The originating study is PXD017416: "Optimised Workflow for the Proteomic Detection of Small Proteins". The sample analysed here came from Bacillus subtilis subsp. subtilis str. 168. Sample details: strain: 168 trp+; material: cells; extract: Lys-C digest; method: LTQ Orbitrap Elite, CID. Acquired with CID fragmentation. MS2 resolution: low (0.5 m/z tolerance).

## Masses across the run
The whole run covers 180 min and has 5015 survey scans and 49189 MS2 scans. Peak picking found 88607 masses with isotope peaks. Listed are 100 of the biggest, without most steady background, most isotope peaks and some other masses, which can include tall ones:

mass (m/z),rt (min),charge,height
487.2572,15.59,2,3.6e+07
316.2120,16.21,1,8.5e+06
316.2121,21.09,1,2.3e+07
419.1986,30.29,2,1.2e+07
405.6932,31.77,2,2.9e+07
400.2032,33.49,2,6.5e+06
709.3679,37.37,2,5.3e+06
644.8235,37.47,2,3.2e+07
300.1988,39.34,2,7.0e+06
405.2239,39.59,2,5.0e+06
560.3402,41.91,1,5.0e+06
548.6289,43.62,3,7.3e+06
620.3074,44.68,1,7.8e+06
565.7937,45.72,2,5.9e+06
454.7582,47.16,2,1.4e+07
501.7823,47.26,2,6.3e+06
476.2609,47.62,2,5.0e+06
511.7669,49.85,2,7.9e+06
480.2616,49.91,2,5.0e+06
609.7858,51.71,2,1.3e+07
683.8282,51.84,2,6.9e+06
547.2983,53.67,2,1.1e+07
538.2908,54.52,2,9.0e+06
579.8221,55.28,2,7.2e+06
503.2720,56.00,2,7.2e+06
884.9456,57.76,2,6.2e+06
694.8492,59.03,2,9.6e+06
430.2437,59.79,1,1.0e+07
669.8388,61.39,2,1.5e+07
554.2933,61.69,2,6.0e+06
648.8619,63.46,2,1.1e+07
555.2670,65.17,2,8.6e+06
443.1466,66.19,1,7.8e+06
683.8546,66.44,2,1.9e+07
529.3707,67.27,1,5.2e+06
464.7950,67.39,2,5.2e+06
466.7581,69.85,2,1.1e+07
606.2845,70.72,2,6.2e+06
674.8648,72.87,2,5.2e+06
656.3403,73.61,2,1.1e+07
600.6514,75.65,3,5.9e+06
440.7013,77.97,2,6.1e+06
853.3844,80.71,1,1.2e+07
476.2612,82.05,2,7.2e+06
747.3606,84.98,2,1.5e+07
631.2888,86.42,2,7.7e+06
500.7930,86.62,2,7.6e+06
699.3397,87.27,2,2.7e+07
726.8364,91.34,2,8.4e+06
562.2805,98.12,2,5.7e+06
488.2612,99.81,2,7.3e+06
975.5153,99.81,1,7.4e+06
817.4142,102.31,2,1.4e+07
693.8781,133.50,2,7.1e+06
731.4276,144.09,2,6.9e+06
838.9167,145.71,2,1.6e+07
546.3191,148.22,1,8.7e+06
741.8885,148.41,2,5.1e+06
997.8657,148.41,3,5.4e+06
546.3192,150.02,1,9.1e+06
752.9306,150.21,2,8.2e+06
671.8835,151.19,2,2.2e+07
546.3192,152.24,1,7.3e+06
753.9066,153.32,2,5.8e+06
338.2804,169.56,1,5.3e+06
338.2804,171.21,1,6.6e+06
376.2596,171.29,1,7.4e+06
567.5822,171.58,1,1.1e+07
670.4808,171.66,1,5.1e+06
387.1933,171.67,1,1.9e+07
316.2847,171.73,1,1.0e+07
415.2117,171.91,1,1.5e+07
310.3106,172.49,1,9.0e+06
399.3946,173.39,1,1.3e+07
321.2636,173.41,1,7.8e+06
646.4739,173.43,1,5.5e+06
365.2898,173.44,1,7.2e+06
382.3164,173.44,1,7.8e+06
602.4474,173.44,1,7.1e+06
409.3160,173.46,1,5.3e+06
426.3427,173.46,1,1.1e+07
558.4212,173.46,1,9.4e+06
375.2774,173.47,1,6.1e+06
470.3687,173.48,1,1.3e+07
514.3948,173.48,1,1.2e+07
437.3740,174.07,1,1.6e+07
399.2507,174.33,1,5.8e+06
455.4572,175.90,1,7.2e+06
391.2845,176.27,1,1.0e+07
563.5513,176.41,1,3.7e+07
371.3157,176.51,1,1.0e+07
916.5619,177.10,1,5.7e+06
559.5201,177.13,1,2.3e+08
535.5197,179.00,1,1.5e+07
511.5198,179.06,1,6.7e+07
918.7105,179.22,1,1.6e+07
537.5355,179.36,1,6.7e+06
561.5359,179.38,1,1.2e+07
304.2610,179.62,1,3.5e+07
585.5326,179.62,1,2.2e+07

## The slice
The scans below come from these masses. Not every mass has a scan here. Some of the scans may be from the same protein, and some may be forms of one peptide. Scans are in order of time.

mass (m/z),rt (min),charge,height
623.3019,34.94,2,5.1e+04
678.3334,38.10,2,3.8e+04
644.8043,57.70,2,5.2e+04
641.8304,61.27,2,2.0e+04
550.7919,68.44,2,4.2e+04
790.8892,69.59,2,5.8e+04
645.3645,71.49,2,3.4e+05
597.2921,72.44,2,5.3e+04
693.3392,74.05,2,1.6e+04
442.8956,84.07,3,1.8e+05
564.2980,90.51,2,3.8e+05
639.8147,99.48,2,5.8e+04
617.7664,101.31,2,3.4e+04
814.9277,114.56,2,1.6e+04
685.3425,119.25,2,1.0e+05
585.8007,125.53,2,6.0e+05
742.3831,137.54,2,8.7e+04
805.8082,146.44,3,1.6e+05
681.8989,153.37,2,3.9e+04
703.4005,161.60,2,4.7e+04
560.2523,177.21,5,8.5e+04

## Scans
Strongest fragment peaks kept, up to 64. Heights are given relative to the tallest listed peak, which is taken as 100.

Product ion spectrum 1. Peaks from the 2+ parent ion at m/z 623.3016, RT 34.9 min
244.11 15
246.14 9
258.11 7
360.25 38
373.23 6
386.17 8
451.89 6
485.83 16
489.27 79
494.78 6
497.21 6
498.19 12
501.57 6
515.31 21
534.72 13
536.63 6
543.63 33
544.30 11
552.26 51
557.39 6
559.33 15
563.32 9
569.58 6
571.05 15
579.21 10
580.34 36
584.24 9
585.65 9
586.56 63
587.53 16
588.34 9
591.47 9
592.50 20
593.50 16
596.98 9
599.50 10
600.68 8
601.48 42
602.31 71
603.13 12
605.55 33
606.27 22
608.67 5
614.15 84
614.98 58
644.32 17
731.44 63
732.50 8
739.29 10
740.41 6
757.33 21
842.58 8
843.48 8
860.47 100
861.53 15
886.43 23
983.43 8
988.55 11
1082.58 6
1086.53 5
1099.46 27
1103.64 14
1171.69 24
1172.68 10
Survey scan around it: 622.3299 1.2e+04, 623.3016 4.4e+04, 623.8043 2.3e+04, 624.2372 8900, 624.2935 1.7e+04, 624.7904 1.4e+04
Fragment matches: 246.14 (y_2); 258.11 (b_3); 360.25 (y_3); 386.17 (b_4); 489.27 (y_4); 494.78 (y_8^2); 497.21 (b_5-H2O); 498.19 (b_5-NH3); 515.31 (b_5); 552.26 (y_9^2); 602.31 (y_5); 603.13 (y_5 13C); 614.15 (p-H2O^2); 644.32 (b_6); 731.44 (y_6); 732.50 (y_6 13C); 739.29 (b_7-H2O); 757.33 (b_7); 842.58 (y_7-H2O); 843.48 (y_7-NH3); 860.47 (y_7); 861.53 (y_7 13C); 886.43 (b_8); 983.43 (b_9-NH3); 988.55 (y_8); 1082.58 (b_10-NH3); 1086.53 (y_9-NH3); 1099.46 (b_10); 1103.64 (y_9)
Hits:
- AADQEELENVK (secure, 99%)

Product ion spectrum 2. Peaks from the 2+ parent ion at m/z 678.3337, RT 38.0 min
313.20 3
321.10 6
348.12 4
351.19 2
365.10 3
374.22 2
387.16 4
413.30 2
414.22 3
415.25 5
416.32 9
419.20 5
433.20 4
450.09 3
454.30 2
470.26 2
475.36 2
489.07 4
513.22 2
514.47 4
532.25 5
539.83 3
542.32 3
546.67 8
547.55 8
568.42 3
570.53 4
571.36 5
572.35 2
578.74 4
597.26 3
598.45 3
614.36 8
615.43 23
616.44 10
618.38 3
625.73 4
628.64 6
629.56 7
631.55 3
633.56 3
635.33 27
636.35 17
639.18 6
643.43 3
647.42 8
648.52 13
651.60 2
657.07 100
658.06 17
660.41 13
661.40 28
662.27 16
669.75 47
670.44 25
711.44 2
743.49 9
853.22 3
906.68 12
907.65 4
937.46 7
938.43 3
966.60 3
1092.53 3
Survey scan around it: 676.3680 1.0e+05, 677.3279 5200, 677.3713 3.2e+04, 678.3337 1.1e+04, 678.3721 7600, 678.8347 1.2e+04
Fragment matches: 321.10 (b_3); 419.20 (y_4); 615.43 (y_6); 616.44 (y_6 13C); 669.75 (p-H2O^2); 743.49 (y_7); 906.68 (y_8); 907.65 (y_8 13C); 937.46 (b_8); 938.43 (b_8 13C); 1092.53 (y_10)
Hits:
- [Carbamyl]-GYGEYKPVASNK (probable, 85%)

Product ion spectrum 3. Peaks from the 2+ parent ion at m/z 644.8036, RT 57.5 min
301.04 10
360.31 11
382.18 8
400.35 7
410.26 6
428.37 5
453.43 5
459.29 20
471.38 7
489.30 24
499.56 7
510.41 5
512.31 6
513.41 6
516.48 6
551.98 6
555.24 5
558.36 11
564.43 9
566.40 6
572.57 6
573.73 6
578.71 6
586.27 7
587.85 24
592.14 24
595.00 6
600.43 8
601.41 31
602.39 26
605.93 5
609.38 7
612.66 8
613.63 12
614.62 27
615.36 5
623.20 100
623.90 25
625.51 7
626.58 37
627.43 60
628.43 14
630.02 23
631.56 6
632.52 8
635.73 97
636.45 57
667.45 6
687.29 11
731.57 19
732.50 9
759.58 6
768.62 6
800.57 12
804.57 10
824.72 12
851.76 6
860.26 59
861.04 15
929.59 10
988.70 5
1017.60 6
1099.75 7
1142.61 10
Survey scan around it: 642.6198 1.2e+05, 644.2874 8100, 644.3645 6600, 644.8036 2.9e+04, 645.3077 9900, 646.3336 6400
Against scan 1, the neutral mass is about 43.00 Da heavier. Recurring here: scan 1's y_3, y_4, y_5, y_6 and y_8. Moved by the same mass: scan 1's b_3 to 301.04, b_5 to 558.36, b_6 to 687.29, b_8 to 929.59, b_10 to 1142.61.
Fragment matches: 301.04 (b_3); 360.31 (y_3); 471.38 (y_4-H2O); 489.30 (y_4); 558.36 (b_5); 587.85 (y_10^2); 602.39 (y_5); 635.73 (p-H2O^2); 687.29 (b_6); 731.57 (y_6); 732.50 (y_6 13C); 929.59 (b_8); 988.70 (y_8); 1142.61 (b_10)
Hits:
- [Carbamyl]-AADQEELENVK (favoured, 75%)

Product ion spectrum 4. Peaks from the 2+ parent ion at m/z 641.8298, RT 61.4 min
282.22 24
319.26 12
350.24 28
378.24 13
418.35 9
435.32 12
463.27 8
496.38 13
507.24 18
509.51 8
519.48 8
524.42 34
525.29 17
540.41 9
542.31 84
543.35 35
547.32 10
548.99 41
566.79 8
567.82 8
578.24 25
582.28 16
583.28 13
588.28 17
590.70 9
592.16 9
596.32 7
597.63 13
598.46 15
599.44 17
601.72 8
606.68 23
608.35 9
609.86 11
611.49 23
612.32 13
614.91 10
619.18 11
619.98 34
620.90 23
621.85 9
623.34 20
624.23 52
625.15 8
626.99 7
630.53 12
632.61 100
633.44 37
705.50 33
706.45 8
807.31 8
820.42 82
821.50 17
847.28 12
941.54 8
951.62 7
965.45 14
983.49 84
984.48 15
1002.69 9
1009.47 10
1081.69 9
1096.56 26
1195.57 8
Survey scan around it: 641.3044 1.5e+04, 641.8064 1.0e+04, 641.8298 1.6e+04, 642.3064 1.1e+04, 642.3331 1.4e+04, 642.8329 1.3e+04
Fragment matches: 282.22 (b_3-H2O); 319.26 (y_3); 418.35 (y_4); 435.32 (a_4); 463.27 (b_4); 547.32 (y_5); 548.99 (y_10^2); 578.24 (b_5); 632.61 (p-H2O^2); 705.50 (y_7); 706.45 (y_7 13C); 820.42 (y_8); 821.50 (y_8 13C); 965.45 (y_9-H2O); 983.49 (y_9); 984.48 (y_9 13C); 1096.56 (y_10)
Hits:
- VSLYDGTEVTAK (secure, 99%)

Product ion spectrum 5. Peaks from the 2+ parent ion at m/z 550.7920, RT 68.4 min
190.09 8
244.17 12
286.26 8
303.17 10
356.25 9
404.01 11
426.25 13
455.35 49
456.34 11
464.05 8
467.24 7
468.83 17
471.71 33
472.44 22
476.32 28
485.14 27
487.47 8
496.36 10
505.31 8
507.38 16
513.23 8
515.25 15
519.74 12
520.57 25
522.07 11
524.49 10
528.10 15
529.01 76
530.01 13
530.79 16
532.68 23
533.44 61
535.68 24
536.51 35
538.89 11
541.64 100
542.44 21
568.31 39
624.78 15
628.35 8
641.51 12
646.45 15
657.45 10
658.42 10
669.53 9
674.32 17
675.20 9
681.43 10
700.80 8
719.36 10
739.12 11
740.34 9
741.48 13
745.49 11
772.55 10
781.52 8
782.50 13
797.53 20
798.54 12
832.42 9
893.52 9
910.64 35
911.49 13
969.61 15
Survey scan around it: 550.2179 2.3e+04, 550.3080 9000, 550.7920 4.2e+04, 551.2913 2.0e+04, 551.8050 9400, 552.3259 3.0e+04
Fragment matches: 356.25 (y_3); 455.35 (y_4); 456.34 (y_4 13C); 471.71 (y_8^2); 515.25 (b_5-H2O); 533.44 (b_5); 541.64 (p-H2O^2); 568.31 (y_5); 628.35 (b_6-H2O); 646.45 (b_6); 681.43 (y_6); 745.49 (b_7); 782.50 (y_7); 969.61 (b_9)
Hits:
- GTC[Carbamidomethyl]TLIVSHI (secure, 99%)

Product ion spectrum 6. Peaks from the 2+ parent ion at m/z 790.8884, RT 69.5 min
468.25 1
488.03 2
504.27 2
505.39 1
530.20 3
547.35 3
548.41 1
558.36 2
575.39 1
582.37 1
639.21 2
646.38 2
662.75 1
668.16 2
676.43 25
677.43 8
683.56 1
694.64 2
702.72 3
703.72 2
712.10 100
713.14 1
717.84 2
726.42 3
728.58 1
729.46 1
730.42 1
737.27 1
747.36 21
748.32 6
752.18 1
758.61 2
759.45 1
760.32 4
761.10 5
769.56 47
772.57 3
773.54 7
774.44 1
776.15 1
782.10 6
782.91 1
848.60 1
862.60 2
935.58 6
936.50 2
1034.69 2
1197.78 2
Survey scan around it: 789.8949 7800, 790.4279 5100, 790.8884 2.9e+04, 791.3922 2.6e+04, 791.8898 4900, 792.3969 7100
Fragment matches: 530.20 (b_4-NH3); 547.35 (b_4); 548.41 (b_4 13C); 646.38 (b_5); 676.43 (y_5); 677.43 (y_5 13C); 712.10 (y_12^2); 772.57 (b_7-H2O); 782.10 (p-H2O^2); 935.58 (y_8); 936.50 (y_8 13C); 1034.69 (y_9)
Hits:
- [Carbamyl]-DPQYVSGDPYRLK (probable, 85%)

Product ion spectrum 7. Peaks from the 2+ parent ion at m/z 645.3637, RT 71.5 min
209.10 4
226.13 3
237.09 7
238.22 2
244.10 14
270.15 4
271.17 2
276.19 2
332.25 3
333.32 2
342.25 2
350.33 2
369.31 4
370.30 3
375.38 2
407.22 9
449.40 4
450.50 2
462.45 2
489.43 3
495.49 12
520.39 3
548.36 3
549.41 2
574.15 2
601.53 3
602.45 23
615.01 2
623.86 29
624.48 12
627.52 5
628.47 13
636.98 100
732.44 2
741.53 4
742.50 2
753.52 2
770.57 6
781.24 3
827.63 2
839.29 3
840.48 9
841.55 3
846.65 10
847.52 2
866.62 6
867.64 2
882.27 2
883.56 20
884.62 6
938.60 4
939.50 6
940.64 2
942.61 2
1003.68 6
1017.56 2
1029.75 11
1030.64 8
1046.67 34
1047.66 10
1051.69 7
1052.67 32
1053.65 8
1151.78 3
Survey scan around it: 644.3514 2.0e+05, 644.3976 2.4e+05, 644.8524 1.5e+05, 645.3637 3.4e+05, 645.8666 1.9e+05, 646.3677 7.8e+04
Fragment matches: 226.13 (y_2-H2O); 244.10 (y_2); 407.22 (y_3); 495.49 (y_8^2); 520.39 (y_4); 602.45 (y_5-NH3); 770.57 (b_7); 866.62 (b_8-NH3); 867.64 (b_8-NH3 13C); 883.56 (b_8); 884.62 (b_8 13C); 1029.75 (b_9-NH3); 1030.64 (b_9-NH3 13C); 1046.67 (b_9); 1047.66 (b_9 13C)
Hits:
- [Carbamyl]-GAETRLVIYPK (favoured, 80%)

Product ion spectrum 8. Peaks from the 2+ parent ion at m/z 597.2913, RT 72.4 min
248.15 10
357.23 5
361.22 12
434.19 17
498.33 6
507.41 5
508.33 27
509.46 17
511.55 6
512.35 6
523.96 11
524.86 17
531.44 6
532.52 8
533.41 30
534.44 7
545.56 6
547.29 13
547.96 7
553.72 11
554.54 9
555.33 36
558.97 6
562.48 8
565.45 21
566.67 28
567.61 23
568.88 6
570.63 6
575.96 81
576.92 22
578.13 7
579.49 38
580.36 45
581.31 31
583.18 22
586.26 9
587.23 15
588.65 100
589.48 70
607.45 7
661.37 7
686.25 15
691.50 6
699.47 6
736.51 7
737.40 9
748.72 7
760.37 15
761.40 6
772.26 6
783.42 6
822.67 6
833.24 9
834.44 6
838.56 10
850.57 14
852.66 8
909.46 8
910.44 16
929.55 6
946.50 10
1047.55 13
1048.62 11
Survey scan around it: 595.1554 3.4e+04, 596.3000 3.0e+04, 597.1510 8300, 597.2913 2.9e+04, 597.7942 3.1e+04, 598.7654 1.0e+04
Fragment matches: 248.15 (y_2); 361.22 (y_3); 508.33 (y_4); 547.29 (y_9^2); 587.23 (b_5); 588.65 (p-H2O^2); 607.45 (y_5); 686.25 (b_6); 736.51 (y_6); 833.24 (b_7); 834.44 (b_7 13C); 850.57 (y_7); 929.55 (b_8-NH3); 946.50 (b_8); 1047.55 (b_9)
Hits:
- [Carbamyl]-GNENEVFLTK (favoured, 80%)

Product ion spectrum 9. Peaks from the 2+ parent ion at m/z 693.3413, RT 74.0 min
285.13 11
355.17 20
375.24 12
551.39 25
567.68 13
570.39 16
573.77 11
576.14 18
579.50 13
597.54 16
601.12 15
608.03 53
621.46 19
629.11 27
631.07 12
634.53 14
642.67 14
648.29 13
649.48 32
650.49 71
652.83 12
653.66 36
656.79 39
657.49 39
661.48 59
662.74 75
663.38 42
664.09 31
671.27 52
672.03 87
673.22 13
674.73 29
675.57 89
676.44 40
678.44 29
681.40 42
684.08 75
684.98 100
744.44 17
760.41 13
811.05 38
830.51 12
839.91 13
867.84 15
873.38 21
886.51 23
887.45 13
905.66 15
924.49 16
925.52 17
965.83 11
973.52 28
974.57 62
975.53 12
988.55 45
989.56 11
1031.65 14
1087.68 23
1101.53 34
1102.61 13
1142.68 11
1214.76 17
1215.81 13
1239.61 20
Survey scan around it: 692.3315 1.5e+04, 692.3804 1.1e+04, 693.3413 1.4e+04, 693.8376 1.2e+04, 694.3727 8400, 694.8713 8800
Fragment matches: 285.13 (b_2); 355.17 (y_3); 551.39 (y_9^2); 597.54 (y_5); 608.03 (y_10^2); 684.08 (p-H2O^2); 744.44 (y_6); 873.38 (y_7); 988.55 (y_8); 989.56 (y_8 13C); 1031.65 (b_8); 1101.53 (y_9); 1214.76 (y_10); 1215.81 (y_10 13C); 1239.61 (b_10)
Hits:
- [Carbamyl]-QILDEM[Oxidation]LEAHK (probable, 85%)

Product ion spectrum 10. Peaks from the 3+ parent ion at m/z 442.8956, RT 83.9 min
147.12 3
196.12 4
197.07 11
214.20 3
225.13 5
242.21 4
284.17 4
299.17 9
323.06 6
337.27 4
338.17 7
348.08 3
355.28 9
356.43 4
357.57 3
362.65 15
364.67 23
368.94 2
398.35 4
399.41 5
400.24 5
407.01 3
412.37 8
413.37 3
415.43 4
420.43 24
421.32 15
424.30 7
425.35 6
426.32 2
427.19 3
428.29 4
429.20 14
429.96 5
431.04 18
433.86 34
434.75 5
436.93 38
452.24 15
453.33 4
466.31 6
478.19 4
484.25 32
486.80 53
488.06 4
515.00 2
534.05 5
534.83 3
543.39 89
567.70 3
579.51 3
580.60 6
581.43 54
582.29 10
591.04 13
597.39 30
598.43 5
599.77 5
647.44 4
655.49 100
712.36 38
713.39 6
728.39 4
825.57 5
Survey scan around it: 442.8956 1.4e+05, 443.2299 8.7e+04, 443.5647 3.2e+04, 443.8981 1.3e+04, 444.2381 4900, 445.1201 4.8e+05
Fragment matches: 147.12 (y_1); 214.20 (a_2); 242.21 (b_2); 284.17 (y_2); 299.17 (y_5^2); 355.28 (y_3 or b_3); 362.65 (y_9^3); 364.67 (y_6^2); 420.43 (y_7-H2O^2); 429.20 (y_7^2); 436.93 (p-H2O^3); 452.24 (b_4-H2O); 466.31 (y_4-H2O); 484.25 (y_4); 486.80 (y_8^2 or b_8^2); 543.39 (y_9^2); 591.04 (b_10^2 or y_10-H2O^2); 597.39 (y_5); 598.43 (y_5 13C); 728.39 (y_6)
Hits:
- QILDEMLEAHK (secure, 99%)

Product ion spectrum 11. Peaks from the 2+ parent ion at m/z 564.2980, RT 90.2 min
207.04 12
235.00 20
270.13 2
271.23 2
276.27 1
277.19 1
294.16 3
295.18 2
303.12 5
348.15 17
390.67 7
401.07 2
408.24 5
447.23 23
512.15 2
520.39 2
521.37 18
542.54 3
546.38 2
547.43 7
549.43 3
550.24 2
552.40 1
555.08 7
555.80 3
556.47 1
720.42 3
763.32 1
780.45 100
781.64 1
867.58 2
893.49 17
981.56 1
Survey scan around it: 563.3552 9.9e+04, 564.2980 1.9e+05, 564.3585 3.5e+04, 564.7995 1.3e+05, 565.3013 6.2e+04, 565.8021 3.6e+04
Fragment matches: 207.04 (a_2); 235.00 (b_2); 348.15 (b_3); 390.67 (y_6^2); 408.24 (y_3); 447.23 (y_7^2); 720.42 (b_6); 780.45 (y_6); 781.64 (y_6 13C); 893.49 (y_7)
Hits:
- AYLPQFFNK (secure, 99%)

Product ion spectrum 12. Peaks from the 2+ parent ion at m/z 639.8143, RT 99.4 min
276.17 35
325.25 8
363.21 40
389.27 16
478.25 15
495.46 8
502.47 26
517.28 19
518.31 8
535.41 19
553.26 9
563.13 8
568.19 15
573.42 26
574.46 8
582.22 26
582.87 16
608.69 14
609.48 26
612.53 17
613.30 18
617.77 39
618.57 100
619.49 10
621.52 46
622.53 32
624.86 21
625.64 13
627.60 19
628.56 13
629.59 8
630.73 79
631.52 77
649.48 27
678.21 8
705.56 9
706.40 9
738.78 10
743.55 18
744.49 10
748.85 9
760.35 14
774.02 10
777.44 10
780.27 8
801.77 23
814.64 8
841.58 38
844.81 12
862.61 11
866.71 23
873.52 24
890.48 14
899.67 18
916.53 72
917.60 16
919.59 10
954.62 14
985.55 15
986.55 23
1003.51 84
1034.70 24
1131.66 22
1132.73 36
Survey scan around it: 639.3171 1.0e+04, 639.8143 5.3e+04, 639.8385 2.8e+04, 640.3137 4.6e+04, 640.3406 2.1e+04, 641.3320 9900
Fragment matches: 276.17 (y_2); 325.25 (y_5^2); 389.27 (y_3); 502.47 (y_4); 613.30 (b_6-NH3); 630.73 (p-H2O^2); 649.48 (y_5); 760.35 (b_7-NH3); 777.44 (b_7); 862.61 (y_7); 873.52 (b_8-NH3); 890.48 (b_8); 919.59 (y_8); 985.55 (b_9-H2O); 986.55 (b_9-NH3); 1003.51 (b_9); 1034.70 (y_9); 1131.66 (b_10)
Hits:
- DEDGNVFLLKE (secure, 99%)

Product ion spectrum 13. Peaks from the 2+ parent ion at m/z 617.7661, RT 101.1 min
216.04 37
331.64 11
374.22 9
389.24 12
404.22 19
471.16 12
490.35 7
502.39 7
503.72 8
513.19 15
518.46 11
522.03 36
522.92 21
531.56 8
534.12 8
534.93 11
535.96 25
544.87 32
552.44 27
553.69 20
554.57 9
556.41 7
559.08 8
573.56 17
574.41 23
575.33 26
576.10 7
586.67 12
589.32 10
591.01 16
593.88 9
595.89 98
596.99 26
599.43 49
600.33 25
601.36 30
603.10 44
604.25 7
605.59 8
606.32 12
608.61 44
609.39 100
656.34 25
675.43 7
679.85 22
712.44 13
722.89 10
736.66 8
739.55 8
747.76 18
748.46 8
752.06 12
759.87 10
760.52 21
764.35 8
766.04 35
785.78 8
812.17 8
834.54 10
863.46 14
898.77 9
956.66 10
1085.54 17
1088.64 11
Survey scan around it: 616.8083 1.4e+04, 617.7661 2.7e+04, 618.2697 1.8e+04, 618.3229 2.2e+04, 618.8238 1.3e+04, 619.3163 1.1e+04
Fragment matches: 471.16 (b_4); 599.43 (b_5); 600.33 (b_5 13C); 608.61 (p-H2O^2); 712.44 (b_6); 764.35 (y_6); 863.46 (y_7); 956.66 (b_8); 1085.54 (b_9)
Hits:
- [Carbamyl]-AQEVQIDEEM (favoured, 80%)

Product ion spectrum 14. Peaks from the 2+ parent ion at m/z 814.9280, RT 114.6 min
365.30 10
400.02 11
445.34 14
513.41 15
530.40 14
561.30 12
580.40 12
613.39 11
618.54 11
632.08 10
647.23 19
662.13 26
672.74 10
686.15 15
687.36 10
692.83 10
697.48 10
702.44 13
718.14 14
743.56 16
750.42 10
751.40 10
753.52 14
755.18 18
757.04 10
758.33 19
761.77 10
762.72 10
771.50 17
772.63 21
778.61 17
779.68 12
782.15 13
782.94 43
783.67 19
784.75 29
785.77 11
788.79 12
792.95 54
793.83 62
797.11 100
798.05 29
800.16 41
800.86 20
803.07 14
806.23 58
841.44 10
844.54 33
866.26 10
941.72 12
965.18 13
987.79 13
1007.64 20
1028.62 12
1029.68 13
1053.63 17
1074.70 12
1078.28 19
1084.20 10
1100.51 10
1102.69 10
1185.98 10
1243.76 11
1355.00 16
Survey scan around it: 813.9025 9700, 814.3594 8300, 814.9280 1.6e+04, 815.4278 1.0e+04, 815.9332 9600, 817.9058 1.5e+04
Fragment matches: nothing assigned
Hits: unknown

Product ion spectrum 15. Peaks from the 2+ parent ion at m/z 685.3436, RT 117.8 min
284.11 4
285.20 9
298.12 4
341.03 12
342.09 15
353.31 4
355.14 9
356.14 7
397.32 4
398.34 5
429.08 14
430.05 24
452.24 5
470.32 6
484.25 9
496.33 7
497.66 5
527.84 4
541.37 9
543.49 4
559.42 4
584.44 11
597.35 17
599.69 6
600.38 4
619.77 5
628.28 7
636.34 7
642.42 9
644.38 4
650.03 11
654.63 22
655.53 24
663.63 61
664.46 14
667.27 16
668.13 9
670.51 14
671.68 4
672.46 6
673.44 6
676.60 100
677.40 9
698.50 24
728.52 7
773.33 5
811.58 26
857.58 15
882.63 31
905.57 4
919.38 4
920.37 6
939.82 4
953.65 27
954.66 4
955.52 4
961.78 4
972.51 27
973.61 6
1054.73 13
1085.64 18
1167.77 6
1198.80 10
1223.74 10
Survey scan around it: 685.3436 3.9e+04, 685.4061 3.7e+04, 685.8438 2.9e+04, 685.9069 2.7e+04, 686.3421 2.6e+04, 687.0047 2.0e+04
Against scan 9, the neutral mass is about 16.00 Da lighter. Recurring here: scan 9's b_2 and y_5. Shifted by that mass: that scan's b_10 to 1223.74, y_6 to 728.52, y_7 to 857.58, y_8 to 972.51, y_9 to 1085.64.
Fragment matches: 285.20 (b_2); 398.34 (b_3); 484.25 (y_4); 496.33 (b_4-NH3); 543.49 (y_9^2); 597.35 (y_5); 642.42 (b_5); 676.60 (p-H2O^2); 728.52 (y_6); 773.33 (b_6); 857.58 (y_7); 972.51 (y_8); 973.61 (y_8 13C); 1085.64 (y_9); 1198.80 (y_10); 1223.74 (b_10)
Hits:
- [Carbamyl]-QILDEMLEAHK (probable, 90%)

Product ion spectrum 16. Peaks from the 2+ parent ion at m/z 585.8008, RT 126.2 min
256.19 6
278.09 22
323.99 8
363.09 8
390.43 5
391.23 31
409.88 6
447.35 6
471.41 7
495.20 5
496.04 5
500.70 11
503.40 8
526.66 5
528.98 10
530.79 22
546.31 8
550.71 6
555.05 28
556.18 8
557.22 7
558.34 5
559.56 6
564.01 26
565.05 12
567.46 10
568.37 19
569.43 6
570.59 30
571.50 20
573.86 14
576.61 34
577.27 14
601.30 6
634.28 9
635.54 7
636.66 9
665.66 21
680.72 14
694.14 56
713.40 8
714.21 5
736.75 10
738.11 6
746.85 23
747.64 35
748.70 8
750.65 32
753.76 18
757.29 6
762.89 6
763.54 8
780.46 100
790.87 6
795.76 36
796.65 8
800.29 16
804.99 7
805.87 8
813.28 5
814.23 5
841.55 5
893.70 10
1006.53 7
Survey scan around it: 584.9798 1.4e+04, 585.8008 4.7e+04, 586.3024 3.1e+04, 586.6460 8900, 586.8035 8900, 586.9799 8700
Against scan 11, the neutral mass is about 43.01 Da heavier. The peaks in common include that scan's y_6 and y_7^2. Shifted by that mass: scan 11's b_2 to 278.09, b_3 to 391.23.
Fragment matches: 278.09 (b_2); 391.23 (b_3); 447.35 (y_7^2); 528.98 (y_8^2); 576.61 (p-H2O^2); 780.46 (y_6); 1006.53 (b_8-H2O)
Hits:
- [Carbamyl]-AYLPQFFNK (favoured, 75%)

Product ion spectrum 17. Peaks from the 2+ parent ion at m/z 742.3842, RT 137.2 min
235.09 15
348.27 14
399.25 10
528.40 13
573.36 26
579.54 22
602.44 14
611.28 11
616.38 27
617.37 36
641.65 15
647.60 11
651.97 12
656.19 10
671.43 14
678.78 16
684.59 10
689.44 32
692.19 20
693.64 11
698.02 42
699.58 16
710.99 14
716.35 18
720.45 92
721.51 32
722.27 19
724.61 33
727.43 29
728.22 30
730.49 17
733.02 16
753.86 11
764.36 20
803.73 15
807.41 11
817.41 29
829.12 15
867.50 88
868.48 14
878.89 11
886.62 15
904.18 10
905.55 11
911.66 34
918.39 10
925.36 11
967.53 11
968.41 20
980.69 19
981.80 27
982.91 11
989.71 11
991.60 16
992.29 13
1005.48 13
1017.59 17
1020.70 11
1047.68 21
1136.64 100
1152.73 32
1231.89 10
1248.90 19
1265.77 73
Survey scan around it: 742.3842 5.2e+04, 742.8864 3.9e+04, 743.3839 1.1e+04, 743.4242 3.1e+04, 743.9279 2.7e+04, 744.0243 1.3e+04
Relative to scan 11, the neutral mass is about 356.17 Da heavier. The peaks in common include that scan's b_2, b_3 and b_6. Shifted by that mass: scan 11's y_3 to 764.36 (y_6 here), y_6 to 1136.64 (y_9 here).
Fragment matches: 235.09 (b_2); 348.27 (b_3); 573.36 (b_5); 617.37 (y_5); 698.02 (b_11^2 or y_11-H2O^2); 720.45 (b_6); 721.51 (b_6 13C); 764.36 (y_6); 867.50 (b_7); 868.48 (b_7 13C); 911.66 (y_7); 1136.64 (y_9); 1152.73 (b_9); 1265.77 (b_10)
Hits:
- AYLPQFFNK[Carbamyl]IEA (probable, 90%)

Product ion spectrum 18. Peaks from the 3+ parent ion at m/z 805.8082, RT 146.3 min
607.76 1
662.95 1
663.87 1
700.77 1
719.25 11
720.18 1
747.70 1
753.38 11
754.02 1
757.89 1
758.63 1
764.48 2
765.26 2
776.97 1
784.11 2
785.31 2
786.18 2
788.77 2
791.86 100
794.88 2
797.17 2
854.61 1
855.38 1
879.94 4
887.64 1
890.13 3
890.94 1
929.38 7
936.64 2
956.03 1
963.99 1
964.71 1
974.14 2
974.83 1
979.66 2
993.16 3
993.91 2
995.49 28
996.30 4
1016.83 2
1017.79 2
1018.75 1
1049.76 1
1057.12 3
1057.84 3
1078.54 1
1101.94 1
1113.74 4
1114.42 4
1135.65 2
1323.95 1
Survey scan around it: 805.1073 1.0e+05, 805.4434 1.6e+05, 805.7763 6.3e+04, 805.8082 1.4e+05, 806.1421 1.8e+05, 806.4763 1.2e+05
Fragment matches: 719.25 (y_13^2); 785.31 (y_7); 890.13 (y_17^2); 979.66 (b_10); 995.49 (y_19^2)
Hits:
- [Carbamyl]-TGPKPIAVGDLPVSVRGLVQQIK (outside chance, 30%)

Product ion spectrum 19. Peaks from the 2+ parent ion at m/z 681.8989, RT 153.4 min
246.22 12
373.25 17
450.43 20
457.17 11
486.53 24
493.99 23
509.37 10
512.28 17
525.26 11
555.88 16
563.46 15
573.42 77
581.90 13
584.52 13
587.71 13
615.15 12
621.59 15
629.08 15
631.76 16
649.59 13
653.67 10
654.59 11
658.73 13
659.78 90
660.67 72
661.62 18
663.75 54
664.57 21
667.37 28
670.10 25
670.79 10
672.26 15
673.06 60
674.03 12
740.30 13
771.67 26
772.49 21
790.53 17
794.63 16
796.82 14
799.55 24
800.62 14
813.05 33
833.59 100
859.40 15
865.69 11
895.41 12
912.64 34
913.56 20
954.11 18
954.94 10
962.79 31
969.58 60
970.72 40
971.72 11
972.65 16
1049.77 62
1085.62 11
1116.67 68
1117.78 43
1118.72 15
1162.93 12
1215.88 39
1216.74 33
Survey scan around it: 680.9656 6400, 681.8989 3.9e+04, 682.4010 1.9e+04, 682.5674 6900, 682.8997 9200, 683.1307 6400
Fragment matches: 373.25 (y_3 or a_4); 486.53 (y_4); 512.28 (b_5-H2O); 573.42 (y_5); 581.90 (y_10^2); 673.06 (p-H2O^2); 790.53 (b_7); 833.59 (y_7); 859.40 (b_8-H2O); 962.79 (y_8); 972.65 (b_9-H2O); 1049.77 (y_9); 1085.62 (b_10-H2O); 1162.93 (y_10)
Hits:
- EALSEFLSIILK (secure, 99%)

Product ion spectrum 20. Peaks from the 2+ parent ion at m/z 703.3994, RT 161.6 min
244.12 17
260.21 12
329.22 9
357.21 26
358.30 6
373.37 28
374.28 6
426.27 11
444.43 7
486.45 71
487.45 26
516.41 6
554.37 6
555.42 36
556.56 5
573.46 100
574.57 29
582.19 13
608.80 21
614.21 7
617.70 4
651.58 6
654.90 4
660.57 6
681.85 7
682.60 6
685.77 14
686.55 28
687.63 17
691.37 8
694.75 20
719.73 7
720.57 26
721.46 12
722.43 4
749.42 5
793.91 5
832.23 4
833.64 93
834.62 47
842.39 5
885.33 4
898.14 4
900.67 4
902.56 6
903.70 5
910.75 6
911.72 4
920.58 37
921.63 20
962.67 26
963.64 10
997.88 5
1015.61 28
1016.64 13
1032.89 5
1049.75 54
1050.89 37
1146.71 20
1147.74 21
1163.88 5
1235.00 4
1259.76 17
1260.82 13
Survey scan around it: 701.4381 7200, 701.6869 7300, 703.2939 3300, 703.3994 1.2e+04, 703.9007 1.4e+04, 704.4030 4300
Relative to scan 19, this peptide measures about 43.00 Da heavier. The peaks in common include that scan's y_4, y_5, y_7, y_8, y_9 and y_10^2.
Fragment matches: 244.12 (b_2); 260.21 (y_2); 329.22 (a_3); 357.21 (b_3); 358.30 (b_3 13C); 373.37 (y_3); 374.28 (y_3 13C); 426.27 (b_4-H2O); 444.43 (b_4); 486.45 (y_4); 487.45 (y_4 13C); 516.41 (y_9-H2O^2); 555.42 (y_5-H2O or b_5-H2O); 573.46 (y_5); 574.57 (y_5 13C); 582.19 (y_10^2); 617.70 (y_11^2); 686.55 (y_6); 694.75 (p-H2O^2); 833.64 (y_7); 834.62 (y_7 13C); 902.56 (b_8-H2O); 920.58 (b_8); 921.63 (b_8 13C); 962.67 (y_8); 963.64 (y_8 13C); 1015.61 (b_9-H2O); 1016.64 (b_9-H2O 13C); 1049.75 (y_9); 1050.89 (y_9 13C); 1146.71 (b_10); 1259.76 (b_11); 1260.82 (b_11 13C)
Hits:
- [Carbamyl]-EALSEFLSIILK (probable, 85%)

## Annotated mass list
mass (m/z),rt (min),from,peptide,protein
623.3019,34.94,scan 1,AADQEELENVK,motB
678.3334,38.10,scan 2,[Carbamyl]-GYGEYKPVASNK,motB
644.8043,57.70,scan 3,[Carbamyl]-AADQEELENVK (uncertain),"motB, if the peptide is right"
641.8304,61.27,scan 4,VSLYDGTEVTAK,htrA
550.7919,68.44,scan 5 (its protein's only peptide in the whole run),GTC[Carbamidomethyl]TLIVSHI,yvyI (rests on one peptide)
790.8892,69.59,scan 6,[Carbamyl]-DPQYVSGDPYRLK,phoR
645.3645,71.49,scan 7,[Carbamyl]-GAETRLVIYPK (uncertain),"yetH, if the peptide is right"
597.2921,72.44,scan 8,[Carbamyl]-GNENEVFLTK (uncertain),"htrA, if the peptide is right"
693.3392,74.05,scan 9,[Carbamyl]-QILDEM[Oxidation]LEAHK,licH
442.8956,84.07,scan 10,QILDEMLEAHK,licH
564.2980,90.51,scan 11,AYLPQFFNK,licH
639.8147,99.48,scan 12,DEDGNVFLLKE,yetH
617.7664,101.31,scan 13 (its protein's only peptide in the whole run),[Carbamyl]-AQEVQIDEEM (uncertain),"yqhY, if the peptide is right (rests on one peptide)"
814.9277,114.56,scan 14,unlabelled,-
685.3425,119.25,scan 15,[Carbamyl]-QILDEMLEAHK,licH
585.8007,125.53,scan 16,[Carbamyl]-AYLPQFFNK (uncertain),"licH, if the peptide is right"
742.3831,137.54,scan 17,AYLPQFFNK[Carbamyl]IEA,licH
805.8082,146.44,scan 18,[Carbamyl]-TGPKPIAVGDLPVSVRGLVQQIK (only a guess),"licH, if the peptide is right"
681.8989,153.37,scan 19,EALSEFLSIILK,phoR
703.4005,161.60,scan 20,[Carbamyl]-EALSEFLSIILK,phoR
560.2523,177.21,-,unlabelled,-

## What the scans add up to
- Scans 1 and 2: 2 peptides of Motility protein B (motB, P28612). These scans cover residues 100-110 and 224-235 of its 261 residues. Scan 3 may belong here too.
- Scans 6, 19 and 20: 2 peptides of Alkaline phosphatase synthesis sensor protein PhoR (phoR, P23545). These scans cover residues 385-396 and 457-469 of its 579 residues.
- Scans 9, 10, 11, 15 and 17: 3 peptides of Probable 6-phospho-beta-glucosidase (licH, P46320). These scans cover residues 420-442 of its 442 residues. Scans 16 and 18 may belong here too.